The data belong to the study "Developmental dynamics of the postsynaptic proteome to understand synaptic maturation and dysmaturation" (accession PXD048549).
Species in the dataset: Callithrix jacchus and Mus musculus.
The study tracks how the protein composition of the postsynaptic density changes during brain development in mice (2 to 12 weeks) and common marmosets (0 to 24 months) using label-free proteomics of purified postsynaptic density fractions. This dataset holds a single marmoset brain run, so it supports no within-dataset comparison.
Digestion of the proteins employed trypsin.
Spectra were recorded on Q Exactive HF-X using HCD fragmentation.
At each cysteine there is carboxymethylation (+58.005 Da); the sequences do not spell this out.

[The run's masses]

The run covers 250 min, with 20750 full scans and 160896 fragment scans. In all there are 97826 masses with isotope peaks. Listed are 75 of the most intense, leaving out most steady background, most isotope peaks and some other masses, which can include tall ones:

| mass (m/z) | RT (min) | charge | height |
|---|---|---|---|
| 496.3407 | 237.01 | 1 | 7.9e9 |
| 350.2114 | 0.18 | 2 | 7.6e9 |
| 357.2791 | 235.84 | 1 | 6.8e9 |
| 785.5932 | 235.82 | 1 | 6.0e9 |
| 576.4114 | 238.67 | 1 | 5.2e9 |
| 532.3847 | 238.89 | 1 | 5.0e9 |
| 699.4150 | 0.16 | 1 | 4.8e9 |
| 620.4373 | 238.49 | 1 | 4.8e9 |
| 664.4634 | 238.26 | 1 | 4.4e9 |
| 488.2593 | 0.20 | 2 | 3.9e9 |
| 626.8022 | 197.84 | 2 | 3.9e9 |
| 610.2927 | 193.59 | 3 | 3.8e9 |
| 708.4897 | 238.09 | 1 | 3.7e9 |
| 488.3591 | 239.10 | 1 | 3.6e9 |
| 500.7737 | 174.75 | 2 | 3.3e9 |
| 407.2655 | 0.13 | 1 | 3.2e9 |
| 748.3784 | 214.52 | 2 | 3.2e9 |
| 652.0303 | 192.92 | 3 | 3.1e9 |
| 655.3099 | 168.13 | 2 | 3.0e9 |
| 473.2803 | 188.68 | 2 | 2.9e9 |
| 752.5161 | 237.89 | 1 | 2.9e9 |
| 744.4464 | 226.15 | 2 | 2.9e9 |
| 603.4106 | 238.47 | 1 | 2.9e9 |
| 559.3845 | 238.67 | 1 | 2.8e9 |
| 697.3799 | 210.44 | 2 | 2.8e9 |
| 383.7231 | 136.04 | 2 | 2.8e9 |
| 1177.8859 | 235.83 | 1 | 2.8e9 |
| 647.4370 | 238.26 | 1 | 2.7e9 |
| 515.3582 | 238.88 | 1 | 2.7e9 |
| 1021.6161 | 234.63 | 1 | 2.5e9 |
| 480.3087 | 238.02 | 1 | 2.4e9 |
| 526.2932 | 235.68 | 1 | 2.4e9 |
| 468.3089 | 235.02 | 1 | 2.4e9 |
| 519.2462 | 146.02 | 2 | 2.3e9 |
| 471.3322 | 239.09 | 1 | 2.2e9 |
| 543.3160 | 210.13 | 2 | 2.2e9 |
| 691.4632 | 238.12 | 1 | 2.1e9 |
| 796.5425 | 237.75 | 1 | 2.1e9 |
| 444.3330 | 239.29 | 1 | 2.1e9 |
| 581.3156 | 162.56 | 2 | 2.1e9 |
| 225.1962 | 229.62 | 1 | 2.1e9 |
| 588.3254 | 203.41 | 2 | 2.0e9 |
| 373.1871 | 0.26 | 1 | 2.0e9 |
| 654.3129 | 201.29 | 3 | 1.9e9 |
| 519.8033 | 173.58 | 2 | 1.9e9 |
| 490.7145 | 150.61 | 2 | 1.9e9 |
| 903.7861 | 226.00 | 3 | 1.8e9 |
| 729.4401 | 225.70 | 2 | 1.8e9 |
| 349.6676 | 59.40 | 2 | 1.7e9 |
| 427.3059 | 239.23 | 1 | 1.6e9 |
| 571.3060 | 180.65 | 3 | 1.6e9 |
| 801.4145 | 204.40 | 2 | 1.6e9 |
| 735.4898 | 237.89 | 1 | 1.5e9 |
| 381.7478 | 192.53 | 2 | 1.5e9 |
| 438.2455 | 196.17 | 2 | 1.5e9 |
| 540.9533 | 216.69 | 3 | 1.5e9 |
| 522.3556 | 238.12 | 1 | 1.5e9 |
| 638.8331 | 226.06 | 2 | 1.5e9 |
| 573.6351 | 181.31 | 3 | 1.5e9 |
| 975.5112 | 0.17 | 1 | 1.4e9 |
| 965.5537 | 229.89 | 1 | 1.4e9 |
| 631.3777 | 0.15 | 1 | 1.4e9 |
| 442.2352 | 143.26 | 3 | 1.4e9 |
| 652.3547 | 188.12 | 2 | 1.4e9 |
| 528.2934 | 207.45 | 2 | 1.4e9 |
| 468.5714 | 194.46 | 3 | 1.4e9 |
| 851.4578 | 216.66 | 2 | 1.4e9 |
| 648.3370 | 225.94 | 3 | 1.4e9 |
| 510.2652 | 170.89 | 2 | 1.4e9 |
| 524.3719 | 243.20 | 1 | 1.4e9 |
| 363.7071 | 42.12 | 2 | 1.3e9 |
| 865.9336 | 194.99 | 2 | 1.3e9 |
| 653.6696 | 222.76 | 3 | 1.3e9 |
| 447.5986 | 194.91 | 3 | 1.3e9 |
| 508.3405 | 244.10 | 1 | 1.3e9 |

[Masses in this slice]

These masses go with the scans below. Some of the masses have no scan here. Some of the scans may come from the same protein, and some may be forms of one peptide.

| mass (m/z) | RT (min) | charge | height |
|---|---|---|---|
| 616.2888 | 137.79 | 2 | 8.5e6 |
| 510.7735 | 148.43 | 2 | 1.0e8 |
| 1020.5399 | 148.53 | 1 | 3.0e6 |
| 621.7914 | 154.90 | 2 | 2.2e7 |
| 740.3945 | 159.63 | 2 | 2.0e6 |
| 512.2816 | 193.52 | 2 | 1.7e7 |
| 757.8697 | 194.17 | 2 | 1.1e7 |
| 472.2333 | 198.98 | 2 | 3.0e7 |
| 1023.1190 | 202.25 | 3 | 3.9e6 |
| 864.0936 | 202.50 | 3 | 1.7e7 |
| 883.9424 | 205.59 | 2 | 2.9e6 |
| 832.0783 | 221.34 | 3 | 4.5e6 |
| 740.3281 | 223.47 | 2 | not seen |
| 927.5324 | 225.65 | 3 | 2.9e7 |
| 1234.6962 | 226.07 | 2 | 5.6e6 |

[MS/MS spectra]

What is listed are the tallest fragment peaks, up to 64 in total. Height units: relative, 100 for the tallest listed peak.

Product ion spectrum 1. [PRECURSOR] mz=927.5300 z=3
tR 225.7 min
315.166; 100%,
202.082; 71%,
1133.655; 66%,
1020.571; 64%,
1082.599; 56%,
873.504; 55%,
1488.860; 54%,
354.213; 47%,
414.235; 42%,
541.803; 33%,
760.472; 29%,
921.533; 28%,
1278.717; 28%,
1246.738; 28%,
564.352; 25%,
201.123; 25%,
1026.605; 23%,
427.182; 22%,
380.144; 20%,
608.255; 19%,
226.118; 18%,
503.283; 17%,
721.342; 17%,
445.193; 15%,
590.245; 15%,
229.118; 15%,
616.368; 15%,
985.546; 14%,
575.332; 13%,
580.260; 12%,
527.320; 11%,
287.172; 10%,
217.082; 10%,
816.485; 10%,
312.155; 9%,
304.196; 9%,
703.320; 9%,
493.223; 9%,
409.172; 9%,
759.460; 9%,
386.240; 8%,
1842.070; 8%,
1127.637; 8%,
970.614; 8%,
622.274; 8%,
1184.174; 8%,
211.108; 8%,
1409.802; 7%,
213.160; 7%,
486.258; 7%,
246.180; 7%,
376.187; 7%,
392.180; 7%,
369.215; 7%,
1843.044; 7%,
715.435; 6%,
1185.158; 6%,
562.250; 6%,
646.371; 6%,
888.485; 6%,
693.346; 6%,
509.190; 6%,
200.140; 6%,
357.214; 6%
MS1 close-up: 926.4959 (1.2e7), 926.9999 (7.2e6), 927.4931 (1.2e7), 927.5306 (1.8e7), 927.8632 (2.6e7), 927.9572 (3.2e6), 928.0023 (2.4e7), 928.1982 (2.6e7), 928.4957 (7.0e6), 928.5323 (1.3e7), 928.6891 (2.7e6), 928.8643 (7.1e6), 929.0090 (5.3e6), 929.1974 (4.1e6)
Labelled peaks: 200.14 is internal AK, 201.12 is internal IS, 202.08 is b2, 213.16 is internal LV, 226.12 is internal PGA, 287.17 is a3, 315.17 is b3, 354.21 is internal PGAK, 386.24 is a4, 414.24 is b4, 527.32 is b5, 541.80 is y10^2, 564.35 is internal PIPGAK, 575.33 is y5, 646.37 is y6, 759.46 is y7, 888.49 is y8, 921.53 is y18^2, 985.55 is y9, 1026.61 is y20^2, 1082.60 is y10, 1127.64 is y22^2, 1184.17 is y23^2, 1278.72 is y12, 1488.86 is y14, 1842.07 is y18
Match: SNLVISDPIPGAKPLPVPPELAPFVGR, confident, 99%
Protein: BAR/IMD domain-containing adapter protein 2 (BAIAP2, F7IGR6)

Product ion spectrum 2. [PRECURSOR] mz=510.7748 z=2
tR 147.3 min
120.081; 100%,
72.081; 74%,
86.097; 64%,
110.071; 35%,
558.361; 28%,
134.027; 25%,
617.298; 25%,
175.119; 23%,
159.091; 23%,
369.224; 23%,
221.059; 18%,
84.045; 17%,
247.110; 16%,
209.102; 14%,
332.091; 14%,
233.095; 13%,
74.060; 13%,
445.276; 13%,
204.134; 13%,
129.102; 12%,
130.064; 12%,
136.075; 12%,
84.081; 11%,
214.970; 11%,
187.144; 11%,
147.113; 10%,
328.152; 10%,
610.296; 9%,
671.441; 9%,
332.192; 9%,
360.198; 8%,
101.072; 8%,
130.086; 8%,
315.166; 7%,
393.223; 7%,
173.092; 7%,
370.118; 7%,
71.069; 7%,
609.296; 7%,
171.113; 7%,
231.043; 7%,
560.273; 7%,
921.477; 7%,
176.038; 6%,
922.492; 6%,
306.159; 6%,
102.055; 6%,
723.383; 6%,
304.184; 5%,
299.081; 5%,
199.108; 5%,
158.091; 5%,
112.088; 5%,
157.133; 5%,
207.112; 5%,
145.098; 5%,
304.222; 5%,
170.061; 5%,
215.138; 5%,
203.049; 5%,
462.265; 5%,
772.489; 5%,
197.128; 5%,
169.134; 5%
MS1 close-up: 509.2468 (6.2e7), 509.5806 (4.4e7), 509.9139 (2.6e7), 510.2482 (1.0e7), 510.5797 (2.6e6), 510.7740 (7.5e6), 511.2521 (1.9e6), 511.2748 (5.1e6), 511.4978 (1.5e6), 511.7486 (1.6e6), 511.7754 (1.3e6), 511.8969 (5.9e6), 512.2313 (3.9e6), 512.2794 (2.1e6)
Labelled peaks: 74.06 is Imm-T, 84.05 is Imm-Q-NH3, 84.08 is Imm-K-NH3, 86.10 is Imm-L/I, 101.07 is Imm-Q, 129.10 is y1-H2O, 130.09 is y1-NH3, 134.03 is a1, 147.11 is y1, 204.13 is y2, 221.06 is a2, 231.04 is b2-H2O, 315.17 is y3-NH3, 332.09 is b3-H2O, 332.19 is y3, 445.28 is y4, 558.36 is y5, 671.44 is y6, 772.49 is y7
Match: CSTILLQGK, confident, 99%
Protein: Sodium/potassium-transporting ATPase subunit alpha (ATP1A3, A0A8I3WTH0)

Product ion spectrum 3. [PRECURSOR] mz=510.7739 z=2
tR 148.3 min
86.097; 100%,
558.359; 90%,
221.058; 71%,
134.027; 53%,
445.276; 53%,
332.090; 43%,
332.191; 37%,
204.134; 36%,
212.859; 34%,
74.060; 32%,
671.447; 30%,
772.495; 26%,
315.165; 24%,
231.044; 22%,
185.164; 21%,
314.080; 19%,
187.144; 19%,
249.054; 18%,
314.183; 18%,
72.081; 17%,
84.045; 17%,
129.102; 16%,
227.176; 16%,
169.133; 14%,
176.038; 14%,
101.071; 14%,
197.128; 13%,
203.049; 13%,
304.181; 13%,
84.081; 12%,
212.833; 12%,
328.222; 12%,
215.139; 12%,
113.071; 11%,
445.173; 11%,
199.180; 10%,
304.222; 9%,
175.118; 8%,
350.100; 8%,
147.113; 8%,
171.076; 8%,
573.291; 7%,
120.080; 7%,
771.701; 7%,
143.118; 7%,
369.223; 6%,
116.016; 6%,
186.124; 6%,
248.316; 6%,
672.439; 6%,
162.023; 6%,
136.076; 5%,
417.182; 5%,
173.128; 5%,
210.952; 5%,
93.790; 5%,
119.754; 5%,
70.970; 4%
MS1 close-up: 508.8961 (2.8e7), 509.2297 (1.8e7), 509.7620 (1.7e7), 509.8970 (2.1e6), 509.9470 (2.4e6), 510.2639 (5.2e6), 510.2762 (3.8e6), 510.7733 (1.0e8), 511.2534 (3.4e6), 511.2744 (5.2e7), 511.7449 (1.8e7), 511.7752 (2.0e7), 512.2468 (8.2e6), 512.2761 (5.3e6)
Same precursor as scan 2. Recurring here: that scan's y1, y2, y3, y4, y5, y6 and y7.
Labelled peaks: 74.06 is Imm-T, 84.05 is Imm-Q-NH3, 84.08 is Imm-K-NH3, 86.10 is Imm-L/I, 101.07 is Imm-Q, 129.10 is y1-H2O, 134.03 is a1, 147.11 is y1, 186.12 is y2-H2O, 187.14 is internal TI-CO, 197.13 is internal TI-H2O, 199.18 is internal IL-CO, 204.13 is y2, 215.14 is internal TI, 221.06 is a2, 227.18 is internal IL, 231.04 is b2-H2O, 249.05 is b2, 314.18 is y3-H2O, 315.17 is y3-NH3, 328.22 is internal TIL, 332.09 is b3-H2O, 332.19 is y3, 350.10 is b3, 445.17 is b4-H2O, 445.28 is y4, 558.36 is y5, 671.45 is y6, 772.50 is y7
Match: CSTILLQGK, confident, 99%
Protein: Sodium/potassium-transporting ATPase subunit alpha (ATP1A3, A0A8I3WTH0)

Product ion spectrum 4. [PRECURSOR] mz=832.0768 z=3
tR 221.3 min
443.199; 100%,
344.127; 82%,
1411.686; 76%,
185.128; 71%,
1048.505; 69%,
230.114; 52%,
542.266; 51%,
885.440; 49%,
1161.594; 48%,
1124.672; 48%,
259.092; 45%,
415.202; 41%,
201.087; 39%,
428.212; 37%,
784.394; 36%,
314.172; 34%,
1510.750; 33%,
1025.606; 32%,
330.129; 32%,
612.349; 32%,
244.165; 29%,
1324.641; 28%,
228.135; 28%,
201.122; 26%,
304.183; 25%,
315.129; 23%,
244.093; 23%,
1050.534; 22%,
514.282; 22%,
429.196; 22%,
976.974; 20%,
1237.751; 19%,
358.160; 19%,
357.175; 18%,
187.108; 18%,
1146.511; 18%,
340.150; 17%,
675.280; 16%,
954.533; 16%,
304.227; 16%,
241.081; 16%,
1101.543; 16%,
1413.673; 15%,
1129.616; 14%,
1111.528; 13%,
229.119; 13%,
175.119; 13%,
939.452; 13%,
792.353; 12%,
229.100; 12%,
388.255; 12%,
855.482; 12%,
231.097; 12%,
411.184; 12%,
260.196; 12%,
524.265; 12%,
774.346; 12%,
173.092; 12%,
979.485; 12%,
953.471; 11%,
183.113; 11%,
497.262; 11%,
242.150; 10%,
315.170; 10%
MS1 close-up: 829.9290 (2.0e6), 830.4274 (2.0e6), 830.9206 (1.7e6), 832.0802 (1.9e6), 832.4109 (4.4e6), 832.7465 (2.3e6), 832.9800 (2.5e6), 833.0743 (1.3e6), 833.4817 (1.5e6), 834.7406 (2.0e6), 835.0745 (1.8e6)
Labelled peaks: 185.13 is b2, 260.20 is y2, 314.17 is b3, 330.13 is internal AEE, 340.15 is internal EEV-H2O, 344.13 is internal PMD, 358.16 is internal EEV, 388.26 is y3, 429.20 is internal AEEV, 524.27 is b5-H2O, 542.27 is internal PMDVV, 612.35 is y5, 784.39 is y7, 885.44 is y8, 976.97 is y17^2, 1048.51 is y9, 1161.59 is y10, 1324.64 is y11, 1411.69 is y12, 1510.75 is y13
Match: LAEEVPMDVVSYLYTGDSHQLK, confident, 99%
Protein: G protein-coupled receptor 158 (GPR158, F7HR18)
Probably co-isolated: INEAIVAVQAIIADPK/2 at m/z 832.98, with 228.14 is b2, 244.17 is y2, 357.18 is b3, 428.21 is b4, 1124.67 is y11, 1237.75 is y12

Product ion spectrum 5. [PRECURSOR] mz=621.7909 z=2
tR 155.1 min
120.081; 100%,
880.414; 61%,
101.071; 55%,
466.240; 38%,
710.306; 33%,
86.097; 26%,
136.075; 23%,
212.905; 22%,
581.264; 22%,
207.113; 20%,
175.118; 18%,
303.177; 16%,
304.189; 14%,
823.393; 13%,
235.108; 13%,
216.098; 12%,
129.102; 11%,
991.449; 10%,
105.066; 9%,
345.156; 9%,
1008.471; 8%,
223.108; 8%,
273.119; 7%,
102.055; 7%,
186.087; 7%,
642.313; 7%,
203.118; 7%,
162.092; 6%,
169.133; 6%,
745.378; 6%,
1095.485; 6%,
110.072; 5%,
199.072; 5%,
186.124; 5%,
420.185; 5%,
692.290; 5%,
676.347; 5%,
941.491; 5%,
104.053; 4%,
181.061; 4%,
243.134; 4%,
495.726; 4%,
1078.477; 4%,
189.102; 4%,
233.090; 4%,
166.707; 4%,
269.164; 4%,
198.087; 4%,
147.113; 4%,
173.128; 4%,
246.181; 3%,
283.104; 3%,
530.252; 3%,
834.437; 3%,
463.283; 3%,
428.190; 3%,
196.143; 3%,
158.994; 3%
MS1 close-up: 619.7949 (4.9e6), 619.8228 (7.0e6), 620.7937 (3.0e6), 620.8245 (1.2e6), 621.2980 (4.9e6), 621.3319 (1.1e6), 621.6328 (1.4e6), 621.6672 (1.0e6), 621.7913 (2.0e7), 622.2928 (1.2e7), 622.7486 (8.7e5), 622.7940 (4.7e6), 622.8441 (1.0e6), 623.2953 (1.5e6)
Labelled peaks: 86.10 is Imm-L/I, 101.07 is Imm-Q, 102.06 is Imm-E, 120.08 is Imm-F, 136.08 is Imm-Y, 175.12 is y1, 186.09 is internal QG, 198.09 is internal SQ-H2O, 207.11 is a2, 216.10 is internal SQ, 235.11 is b2, 243.13 is internal LE, 273.12 is internal SQG, 303.18 is y3, 345.16 is b3-H2O, 420.19 is b4, 466.24 is y4, 581.26 is y5, 710.31 is y6, 823.39 is y7, 880.41 is y8, 991.45 is y9-NH3, 1008.47 is y9, 1078.48 is y10-NH3
Match: FSQGLEDYGAR, confident, 99%
Protein: BAR/IMD domain-containing adapter protein 2 (BAIAP2, F7IGR6)

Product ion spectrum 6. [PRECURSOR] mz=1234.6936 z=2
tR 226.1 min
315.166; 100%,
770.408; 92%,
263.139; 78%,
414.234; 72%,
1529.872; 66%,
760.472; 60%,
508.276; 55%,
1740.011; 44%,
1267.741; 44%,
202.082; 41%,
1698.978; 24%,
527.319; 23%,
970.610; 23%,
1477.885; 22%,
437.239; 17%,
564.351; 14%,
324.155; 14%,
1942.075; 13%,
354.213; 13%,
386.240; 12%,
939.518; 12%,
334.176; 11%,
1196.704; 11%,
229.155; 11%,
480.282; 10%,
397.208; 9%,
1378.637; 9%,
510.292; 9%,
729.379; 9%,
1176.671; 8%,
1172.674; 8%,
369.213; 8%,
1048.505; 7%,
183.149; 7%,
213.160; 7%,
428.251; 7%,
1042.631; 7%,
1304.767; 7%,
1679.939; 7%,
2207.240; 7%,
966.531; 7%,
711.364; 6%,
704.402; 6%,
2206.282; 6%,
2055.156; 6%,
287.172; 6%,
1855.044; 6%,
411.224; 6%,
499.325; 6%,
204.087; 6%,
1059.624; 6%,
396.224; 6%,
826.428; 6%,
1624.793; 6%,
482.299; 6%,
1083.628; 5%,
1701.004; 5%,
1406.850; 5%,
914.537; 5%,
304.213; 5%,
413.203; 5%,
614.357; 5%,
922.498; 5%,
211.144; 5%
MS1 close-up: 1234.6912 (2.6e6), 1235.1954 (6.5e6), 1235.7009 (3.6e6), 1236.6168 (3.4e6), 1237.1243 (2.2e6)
Against scan 1, this peptide measures about 312.20 Da lighter. Recurring here: scan 1's b2, b3, b4 and b5. Shifted by that mass: scan 1's y5 to 263.14 (y2 here), y6 to 334.18 (y3 here), y10 to 770.41 (y7 here), y12 to 966.53 (y9 here), y14 to 1176.67 (y11 here).
Labelled peaks: 183.15 is internal PI-CO, 202.08 is b2, 211.14 is internal PI, 213.16 is internal LV, 263.14 is y2, 287.17 is a3, 315.17 is b3, 324.16 is internal PPE, 334.18 is y3, 354.21 is internal PGAK, 386.24 is a4, 396.22 is b4-H2O, 397.21 is b4-NH3, 411.22 is internal PELA, 413.20 is internal ISDP, 414.23 is b4, 437.24 is internal PPEL, 499.33 is a5, 508.28 is internal PPELA, 510.29 is b5-NH3, 527.32 is b5, 564.35 is internal PIPGAK, 614.36 is b6, 711.36 is b7-H2O, 729.38 is b7, 770.41 is y7, 826.43 is b8, 922.50 is b9-NH3, 939.52 is b9, 966.53 is y9, 1176.67 is y11, 1304.77 is y12, 1529.87 is y15, 1698.98 is b17, 1740.01 is y17, 1855.04 is y18, 1942.08 is y19, 2055.16 is y20
Match: SNLVISDPIPGAKPLPVPPELAPF, confident, 99%
Protein: BAR/IMD domain-containing adapter protein 2 (BAIAP2, F7IGR6)

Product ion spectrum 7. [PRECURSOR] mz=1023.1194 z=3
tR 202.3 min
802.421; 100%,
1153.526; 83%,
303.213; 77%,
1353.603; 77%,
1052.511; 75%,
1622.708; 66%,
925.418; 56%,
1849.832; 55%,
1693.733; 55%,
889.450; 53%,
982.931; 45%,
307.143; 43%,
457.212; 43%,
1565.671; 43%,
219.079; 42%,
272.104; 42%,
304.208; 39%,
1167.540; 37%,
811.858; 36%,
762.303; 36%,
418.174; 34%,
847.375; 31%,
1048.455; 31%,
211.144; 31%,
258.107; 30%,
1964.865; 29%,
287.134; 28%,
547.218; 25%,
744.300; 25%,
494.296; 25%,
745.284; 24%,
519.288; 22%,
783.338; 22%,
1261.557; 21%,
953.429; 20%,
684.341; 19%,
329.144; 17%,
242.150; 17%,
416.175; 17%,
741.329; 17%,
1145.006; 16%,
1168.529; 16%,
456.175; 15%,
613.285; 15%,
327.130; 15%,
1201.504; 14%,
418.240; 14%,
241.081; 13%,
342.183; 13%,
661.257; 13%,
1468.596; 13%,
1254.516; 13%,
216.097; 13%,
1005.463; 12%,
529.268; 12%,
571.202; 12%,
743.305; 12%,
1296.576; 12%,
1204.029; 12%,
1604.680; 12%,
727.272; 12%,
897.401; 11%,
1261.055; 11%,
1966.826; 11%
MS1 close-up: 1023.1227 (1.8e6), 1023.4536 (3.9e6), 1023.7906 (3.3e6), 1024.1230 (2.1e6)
Labelled peaks: 211.14 is internal PI, 216.10 is internal NT, 219.08 is b2, 258.11 is internal QE, 272.10 is b3-H2O, 287.13 is internal SAQ, 303.21 is y2, 327.13 is internal GPDG, 329.14 is internal AQE, 342.18 is internal PIM, 416.18 is internal SAQE, 418.17 is b4, 418.24 is y3, 457.21 is internal PIMN(+0.98), 519.29 is y4, 547.22 is b5, 661.26 is b6, 744.30 is b7-H2O, 745.28 is b7-NH3, 762.30 is b7, 783.34 is y13^2, 802.42 is y6, 811.86 is y14^2, 847.38 is y15^2, 889.45 is y7, 925.42 is y17^2, 982.93 is y18^2, 1048.46 is y19^2, 1052.51 is y8, 1145.01 is y21-NH3^2, 1153.53 is y21^2, 1167.54 is y9, 1204.03 is y22^2, 1261.06 is y23^2, 1261.56 is y23^2 M+1, 1296.58 is y10, 1353.60 is y11, 1565.67 is y13, 1604.68 is y14-H2O, 1622.71 is y14, 1693.73 is y15, 1849.83 is y17, 1964.87 is y18
Match: MSAQENTPIMN(+0.98)GVAGPDGEDYSPWTDRK, confident, 99%
Protein: BAR/IMD domain-containing adapter protein 2 (BAIAP2, F7IGR6)

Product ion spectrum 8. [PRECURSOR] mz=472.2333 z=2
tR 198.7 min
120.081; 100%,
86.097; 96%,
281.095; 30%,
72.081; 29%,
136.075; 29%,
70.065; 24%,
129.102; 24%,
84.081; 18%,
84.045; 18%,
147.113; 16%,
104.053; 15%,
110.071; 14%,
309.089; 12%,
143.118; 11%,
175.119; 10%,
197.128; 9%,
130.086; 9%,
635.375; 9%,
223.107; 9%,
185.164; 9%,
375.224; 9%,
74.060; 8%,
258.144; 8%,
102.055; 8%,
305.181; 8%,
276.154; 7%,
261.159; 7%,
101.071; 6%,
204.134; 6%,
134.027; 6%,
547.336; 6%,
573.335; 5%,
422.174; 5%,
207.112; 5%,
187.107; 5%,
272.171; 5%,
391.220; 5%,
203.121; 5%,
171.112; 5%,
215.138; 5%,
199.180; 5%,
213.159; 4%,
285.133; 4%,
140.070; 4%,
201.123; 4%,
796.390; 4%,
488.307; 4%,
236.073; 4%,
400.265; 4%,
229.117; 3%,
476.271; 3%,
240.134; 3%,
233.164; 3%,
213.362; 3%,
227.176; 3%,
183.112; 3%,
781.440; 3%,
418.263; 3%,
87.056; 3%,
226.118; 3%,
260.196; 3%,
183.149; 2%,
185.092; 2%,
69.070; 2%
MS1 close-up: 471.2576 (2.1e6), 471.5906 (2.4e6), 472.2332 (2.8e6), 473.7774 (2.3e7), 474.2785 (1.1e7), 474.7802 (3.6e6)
Labelled peaks: 72.08 is Imm-V, 84.05 is Imm-E-H2O, 84.08 is Imm-K-NH3, 86.10 is Imm-L/I, 102.06 is Imm-E, 120.08 is Imm-F, 129.10 is y1-H2O, 130.09 is y1-NH3, 147.11 is y1, 185.16 is internal LV-CO, 201.12 is internal VE-CO, 213.16 is internal LV, 229.12 is internal VE, 233.16 is internal FL-CO, 258.14 is y2-H2O, 261.16 is internal FL, 276.15 is y2, 281.10 is a2, 309.09 is b2, 375.22 is y3, 422.17 is internal CFL, 488.31 is y4, 635.38 is y5, 796.39 is y6
Match: FCFLVEK, confident, 99%
Protein: BAR/IMD domain-containing adapter protein 2 (BAIAP2, F7IGR6)

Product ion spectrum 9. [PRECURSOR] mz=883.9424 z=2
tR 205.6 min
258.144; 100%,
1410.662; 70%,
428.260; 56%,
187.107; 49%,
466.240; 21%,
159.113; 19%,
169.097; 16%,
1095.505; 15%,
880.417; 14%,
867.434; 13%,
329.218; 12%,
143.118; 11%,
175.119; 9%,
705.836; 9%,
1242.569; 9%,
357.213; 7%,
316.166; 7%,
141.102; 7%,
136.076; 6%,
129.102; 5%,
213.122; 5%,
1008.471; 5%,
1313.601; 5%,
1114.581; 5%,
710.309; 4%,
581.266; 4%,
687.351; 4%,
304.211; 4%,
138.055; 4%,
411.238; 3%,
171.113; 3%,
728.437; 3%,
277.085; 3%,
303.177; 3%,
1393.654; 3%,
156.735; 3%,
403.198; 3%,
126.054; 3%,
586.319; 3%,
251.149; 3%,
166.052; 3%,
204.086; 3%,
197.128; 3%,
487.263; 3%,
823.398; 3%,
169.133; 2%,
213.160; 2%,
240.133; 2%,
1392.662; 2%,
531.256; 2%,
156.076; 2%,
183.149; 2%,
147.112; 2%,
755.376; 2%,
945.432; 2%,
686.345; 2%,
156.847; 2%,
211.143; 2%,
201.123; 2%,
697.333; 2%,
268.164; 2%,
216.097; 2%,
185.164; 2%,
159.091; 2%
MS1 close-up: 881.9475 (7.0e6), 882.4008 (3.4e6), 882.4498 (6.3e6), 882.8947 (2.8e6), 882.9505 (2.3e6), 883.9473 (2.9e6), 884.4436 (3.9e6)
Relative to scan 5, the neutral mass is about 524.30 Da heavier. Recurring here: that scan's y1, y3, y4, y5, y6, y7, y8 and y9.
Labelled peaks: 136.08 is Imm-Y, 143.12 is internal VA-CO, 159.11 is a2, 169.10 is b2-H2O, 169.13 is internal VP-CO, 171.11 is internal VA, 175.12 is y1, 187.11 is b2, 197.13 is internal VP, 216.10 is internal SQ, 240.13 is b3-H2O, 258.14 is b3, 268.16 is internal AVP, 303.18 is y3, 316.17 is internal PAF, 329.22 is a4, 357.21 is b4, 403.20 is internal PAFS, 466.24 is y4, 531.26 is internal PAFSQ, 581.27 is y5, 705.84 is y13^2, 710.31 is y6, 755.38 is y14^2, 823.40 is y7, 880.42 is y8, 1008.47 is y9, 1095.51 is y10, 1242.57 is y11, 1313.60 is y12, 1392.66 is y13-H2O, 1393.65 is y13-H2O M+1, 1410.66 is y13
Match: SVAVPAFSQGLEDYGAR, confident, 99%
Protein: BAR/IMD domain-containing adapter protein 2 (BAIAP2, F7IGR6)

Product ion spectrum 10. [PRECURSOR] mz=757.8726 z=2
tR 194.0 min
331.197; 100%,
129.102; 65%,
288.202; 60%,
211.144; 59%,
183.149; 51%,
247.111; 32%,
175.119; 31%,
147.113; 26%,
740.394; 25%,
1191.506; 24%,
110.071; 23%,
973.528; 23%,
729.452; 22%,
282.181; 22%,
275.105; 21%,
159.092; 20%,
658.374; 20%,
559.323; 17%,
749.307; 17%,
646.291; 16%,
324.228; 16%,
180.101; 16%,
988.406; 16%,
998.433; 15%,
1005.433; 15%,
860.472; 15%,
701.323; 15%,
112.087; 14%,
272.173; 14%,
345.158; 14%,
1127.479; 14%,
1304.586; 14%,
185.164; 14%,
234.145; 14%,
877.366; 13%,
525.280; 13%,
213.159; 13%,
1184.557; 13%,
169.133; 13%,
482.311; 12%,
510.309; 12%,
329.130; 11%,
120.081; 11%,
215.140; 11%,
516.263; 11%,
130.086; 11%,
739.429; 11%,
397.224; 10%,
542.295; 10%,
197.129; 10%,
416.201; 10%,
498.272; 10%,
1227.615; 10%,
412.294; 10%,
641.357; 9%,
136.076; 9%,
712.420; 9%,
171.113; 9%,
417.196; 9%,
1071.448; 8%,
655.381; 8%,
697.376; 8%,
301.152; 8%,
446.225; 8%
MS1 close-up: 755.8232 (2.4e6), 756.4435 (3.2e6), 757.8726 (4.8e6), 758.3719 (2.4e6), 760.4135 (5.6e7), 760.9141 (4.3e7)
Labelled peaks: 129.10 is y1-H2O, 130.09 is y1-NH3, 147.11 is y1, 159.09 is Imm-W, 183.15 is a2, 211.14 is b2, 234.15 is y2, 324.23 is b3, 331.20 is y3, 397.22 is internal PLW, 446.23 is y4, 482.31 is a4, 510.31 is b4, 525.28 is internal PLWQ, 701.32 is y12^2, 749.31 is y7, 877.37 is y8, 988.41 is y9-NH3, 1005.43 is y9, 1184.56 is b10, 1191.51 is y10, 1304.59 is y11
Match: LPLWQQACADPSK, confident, 99%
Protein: BAR/IMD domain-containing adapter protein 2 (BAIAP2, F7IGR6)

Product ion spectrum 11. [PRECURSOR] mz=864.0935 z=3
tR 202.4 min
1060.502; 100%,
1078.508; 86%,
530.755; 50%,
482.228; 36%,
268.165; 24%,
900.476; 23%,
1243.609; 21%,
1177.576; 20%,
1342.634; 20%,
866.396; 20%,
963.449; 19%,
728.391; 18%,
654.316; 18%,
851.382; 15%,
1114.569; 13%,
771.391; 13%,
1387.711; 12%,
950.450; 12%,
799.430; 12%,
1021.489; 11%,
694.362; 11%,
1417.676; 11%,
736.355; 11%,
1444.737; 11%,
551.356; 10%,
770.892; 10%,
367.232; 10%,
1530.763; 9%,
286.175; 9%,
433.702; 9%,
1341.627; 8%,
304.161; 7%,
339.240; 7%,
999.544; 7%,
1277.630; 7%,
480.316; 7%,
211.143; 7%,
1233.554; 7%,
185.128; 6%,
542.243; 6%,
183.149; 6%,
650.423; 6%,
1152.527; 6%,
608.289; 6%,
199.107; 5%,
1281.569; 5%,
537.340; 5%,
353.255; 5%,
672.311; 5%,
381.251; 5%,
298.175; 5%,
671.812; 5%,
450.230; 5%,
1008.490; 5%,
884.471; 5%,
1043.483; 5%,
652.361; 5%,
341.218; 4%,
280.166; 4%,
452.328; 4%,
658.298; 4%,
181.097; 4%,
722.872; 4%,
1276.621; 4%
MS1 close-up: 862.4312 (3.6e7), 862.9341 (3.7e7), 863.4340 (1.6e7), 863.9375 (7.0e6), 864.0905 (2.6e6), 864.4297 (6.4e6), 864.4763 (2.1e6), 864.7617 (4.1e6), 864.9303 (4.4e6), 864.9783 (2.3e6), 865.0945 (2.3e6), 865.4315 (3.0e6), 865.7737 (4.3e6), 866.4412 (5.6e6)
Labelled peaks: 433.70 is y8^2, 482.23 is y9^2, 530.76 is y10^2, 654.32 is y6, 866.40 is y8, 963.45 is y9, 1043.48 is y10-NH3, 1060.50 is y10, 1114.57 is y21^2, 1233.55 is b12, 1243.61 is y24-NH3^2, 1417.68 is b14, 1530.76 is b15
Match: SSSTGNLLDKDDLAIPPPDYGATSR, fairly confident, 90%
Protein: BAR/IMD domain-containing adapter protein 2 (BAIAP2, F7IGR6)
Probably co-isolated: AVLGPLVGAVDQGTSSTR/2 at m/z 864.47, with 341.22 is b4, 450.23 is y4, 551.36 is b6, 650.42 is b7, 736.36 is y7, 851.38 is y8, 950.45 is y9, 1021.49 is y10, 1078.51 is y11, 1177.58 is y12, 1387.71 is y14, 1444.74 is y15

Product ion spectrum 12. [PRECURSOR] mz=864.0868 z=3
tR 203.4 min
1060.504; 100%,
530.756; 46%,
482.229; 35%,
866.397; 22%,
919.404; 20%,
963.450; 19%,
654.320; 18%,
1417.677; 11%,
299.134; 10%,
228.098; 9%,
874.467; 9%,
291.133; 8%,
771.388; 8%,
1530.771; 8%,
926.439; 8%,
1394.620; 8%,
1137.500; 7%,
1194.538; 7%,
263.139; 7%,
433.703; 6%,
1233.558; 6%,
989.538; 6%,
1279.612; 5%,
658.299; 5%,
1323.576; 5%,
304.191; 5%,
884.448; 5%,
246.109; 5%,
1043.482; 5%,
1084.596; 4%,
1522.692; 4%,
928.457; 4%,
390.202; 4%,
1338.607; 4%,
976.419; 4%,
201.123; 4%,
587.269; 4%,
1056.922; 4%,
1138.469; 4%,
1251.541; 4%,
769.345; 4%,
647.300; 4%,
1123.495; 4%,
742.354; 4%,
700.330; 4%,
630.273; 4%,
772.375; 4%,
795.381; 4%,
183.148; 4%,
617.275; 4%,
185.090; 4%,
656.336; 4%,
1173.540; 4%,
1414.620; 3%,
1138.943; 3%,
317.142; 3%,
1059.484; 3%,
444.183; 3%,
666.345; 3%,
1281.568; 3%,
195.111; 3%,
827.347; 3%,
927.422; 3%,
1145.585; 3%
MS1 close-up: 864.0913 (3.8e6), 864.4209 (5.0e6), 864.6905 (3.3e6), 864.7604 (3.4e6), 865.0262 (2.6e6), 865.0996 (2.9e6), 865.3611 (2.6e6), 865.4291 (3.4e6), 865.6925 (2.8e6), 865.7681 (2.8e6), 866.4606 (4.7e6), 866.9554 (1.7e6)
The same precursor as scan 11. Shared peaks include that scan's b15, y6, y8, y8^2, y9, y9^2, y10 and y10^2.
Labelled peaks: 195.11 is internal PP, 433.70 is y8^2, 482.23 is y9^2, 530.76 is y10^2, 630.27 is b7-NH3, 647.30 is b7, 654.32 is y6, 700.33 is b14-H2O^2, 769.35 is y7, 866.40 is y8, 963.45 is y9, 1043.48 is y10-NH3, 1060.50 is y10, 1233.56 is b12, 1417.68 is b14, 1530.77 is b15
Match: SSSTGNLLDKDDLAIPPPDYGATSR, fairly confident, 90%
Protein: BAR/IMD domain-containing adapter protein 2 (BAIAP2, F7IGR6)
Probably co-isolated: SASAYCNPSMQAEMHMEQSLYR/3 at m/z 864.69, with 246.11 is b3, 317.14 is b4, 926.44 is y7, 1194.54 is y9, 1323.58 is y10, 1394.62 is y11

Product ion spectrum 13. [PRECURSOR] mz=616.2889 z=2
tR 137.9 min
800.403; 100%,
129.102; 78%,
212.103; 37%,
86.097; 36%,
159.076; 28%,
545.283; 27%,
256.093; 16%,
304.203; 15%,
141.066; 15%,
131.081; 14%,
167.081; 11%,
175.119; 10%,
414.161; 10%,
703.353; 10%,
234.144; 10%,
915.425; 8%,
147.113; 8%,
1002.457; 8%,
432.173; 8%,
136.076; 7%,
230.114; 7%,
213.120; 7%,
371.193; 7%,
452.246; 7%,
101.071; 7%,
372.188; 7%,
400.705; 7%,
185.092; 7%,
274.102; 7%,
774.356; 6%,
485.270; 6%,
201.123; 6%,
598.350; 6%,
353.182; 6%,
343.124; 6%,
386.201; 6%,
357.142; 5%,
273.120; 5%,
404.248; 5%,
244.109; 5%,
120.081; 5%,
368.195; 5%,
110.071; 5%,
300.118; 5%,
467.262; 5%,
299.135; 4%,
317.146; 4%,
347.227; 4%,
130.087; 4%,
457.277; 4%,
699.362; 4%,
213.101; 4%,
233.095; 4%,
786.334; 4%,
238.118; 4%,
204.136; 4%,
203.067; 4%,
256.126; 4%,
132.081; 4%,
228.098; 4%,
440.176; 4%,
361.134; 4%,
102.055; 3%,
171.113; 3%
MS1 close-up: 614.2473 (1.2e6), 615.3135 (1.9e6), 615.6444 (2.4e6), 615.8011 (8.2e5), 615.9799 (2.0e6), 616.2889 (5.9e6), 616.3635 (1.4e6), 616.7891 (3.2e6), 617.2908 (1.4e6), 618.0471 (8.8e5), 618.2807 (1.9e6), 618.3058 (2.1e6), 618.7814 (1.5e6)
Labelled peaks: 131.08 is a2, 141.07 is b2-H2O, 159.08 is b2, 167.08 is internal PS-H2O, 175.12 is y1, 185.09 is internal PS, 203.07 is internal SD, 212.10 is b3-H2O, 230.11 is b3, 256.09 is internal ASD-H2O, 274.10 is internal ASD, 299.14 is b4-H2O, 300.12 is internal SDP, 317.15 is b4, 353.18 is internal PSAP, 361.13 is internal SASD, 400.71 is y7^2, 414.16 is b5-H2O, 432.17 is b5, 545.28 is y4, 703.35 is y6, 800.40 is y7, 915.43 is y8, 1002.46 is y9
Match: ASASDPSAPWSR, confident, 99%
Protein: G protein-coupled receptor 158 (GPR158, F7HR18)

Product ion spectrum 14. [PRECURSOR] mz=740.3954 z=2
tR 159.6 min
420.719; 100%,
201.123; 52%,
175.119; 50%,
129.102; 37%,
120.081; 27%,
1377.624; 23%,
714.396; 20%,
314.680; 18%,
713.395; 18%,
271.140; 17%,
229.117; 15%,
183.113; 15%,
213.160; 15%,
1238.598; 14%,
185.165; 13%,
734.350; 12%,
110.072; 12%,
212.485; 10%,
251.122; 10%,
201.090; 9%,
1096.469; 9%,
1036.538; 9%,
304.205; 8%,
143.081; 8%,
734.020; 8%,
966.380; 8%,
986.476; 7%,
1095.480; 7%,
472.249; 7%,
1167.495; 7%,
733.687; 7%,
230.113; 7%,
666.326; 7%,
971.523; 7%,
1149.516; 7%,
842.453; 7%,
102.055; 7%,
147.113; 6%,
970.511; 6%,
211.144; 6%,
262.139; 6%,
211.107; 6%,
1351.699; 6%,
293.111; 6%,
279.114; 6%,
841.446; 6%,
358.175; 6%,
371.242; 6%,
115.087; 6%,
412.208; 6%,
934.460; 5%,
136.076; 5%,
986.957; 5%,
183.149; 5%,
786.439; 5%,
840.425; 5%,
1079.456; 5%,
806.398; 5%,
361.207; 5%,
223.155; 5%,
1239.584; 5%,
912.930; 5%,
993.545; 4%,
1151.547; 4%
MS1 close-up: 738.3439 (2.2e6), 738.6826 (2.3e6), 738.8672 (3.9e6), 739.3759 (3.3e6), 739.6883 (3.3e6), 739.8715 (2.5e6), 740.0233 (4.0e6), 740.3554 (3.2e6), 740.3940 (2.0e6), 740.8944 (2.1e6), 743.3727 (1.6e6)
Labelled peaks: 136.08 is Imm-Y, 175.12 is y1, 371.24 is y3, 786.44 is y7, 1036.54 is y9, 1151.55 is y10, 1238.60 is y11, 1351.70 is y12
Match: KLSDSYSNTLPVR, fairly confident, 90%
Protein: BAR/IMD domain-containing adapter protein 2 (BAIAP2, F7IGR6)

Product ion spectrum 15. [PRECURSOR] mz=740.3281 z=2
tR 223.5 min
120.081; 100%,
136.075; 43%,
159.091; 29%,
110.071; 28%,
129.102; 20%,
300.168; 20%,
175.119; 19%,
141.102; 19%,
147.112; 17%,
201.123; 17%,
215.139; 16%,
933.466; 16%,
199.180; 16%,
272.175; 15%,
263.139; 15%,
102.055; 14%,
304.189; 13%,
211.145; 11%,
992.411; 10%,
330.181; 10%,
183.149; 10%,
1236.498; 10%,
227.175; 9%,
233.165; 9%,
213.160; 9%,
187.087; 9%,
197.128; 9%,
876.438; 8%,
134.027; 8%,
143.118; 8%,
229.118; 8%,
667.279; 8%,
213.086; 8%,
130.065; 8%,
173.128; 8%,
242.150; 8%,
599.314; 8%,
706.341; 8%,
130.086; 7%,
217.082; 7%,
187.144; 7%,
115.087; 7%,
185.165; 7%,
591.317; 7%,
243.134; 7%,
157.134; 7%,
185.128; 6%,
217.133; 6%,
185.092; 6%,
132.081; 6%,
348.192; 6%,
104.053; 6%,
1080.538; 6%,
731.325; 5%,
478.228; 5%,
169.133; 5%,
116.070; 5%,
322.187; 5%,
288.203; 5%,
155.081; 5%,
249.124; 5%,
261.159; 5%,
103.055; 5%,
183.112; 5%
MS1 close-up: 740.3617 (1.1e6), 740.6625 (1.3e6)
Labelled peaks: no ion series assigned
Match: none found

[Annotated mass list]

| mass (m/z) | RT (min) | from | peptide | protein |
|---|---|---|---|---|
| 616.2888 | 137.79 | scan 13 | ASASDPSAPWSR | GPR158 |
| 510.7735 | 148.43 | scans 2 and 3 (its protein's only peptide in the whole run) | CSTILLQGK | ATP1A3 (rests on one peptide) |
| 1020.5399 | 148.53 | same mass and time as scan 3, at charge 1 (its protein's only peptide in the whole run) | CSTILLQGK | ATP1A3 (rests on one peptide) |
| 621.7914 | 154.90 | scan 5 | FSQGLEDYGAR | BAIAP2 |
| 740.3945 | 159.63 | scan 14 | KLSDSYSNTLPVR | BAIAP2 |
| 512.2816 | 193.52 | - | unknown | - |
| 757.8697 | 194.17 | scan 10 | LPLWQQACADPSK | BAIAP2 |
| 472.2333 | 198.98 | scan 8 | FCFLVEK | BAIAP2 |
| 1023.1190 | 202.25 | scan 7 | MSAQENTPIMN(+0.98)GVAGPDGEDYSPWTDRK | BAIAP2 |
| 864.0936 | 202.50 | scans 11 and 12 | SSSTGNLLDKDDLAIPPPDYGATSR | BAIAP2 |
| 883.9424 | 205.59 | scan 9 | SVAVPAFSQGLEDYGAR | BAIAP2 |
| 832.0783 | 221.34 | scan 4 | LAEEVPMDVVSYLYTGDSHQLK | GPR158 |
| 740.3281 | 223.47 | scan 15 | unknown | - |
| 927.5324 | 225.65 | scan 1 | SNLVISDPIPGAKPLPVPPELAPFVGR | BAIAP2 |
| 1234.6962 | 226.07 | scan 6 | SNLVISDPIPGAKPLPVPPELAPF | BAIAP2 |

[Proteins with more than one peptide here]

- Scans 1, 5, 6, 7, 8, 9, 10, 11, 12 and 14: 9 peptides of BAR/IMD domain-containing adapter protein 2 (BAIAP2, F7IGR6). These scans cover residues 263-269, 292-304, 332-386, 401-413, 521-545 and 561-577 of its 603 residues.
- Scans 4 and 13: 2 peptides of G protein-coupled receptor 158 (GPR158, F7HR18). These scans cover residues 52-63 and 74-95 of its 1215 residues.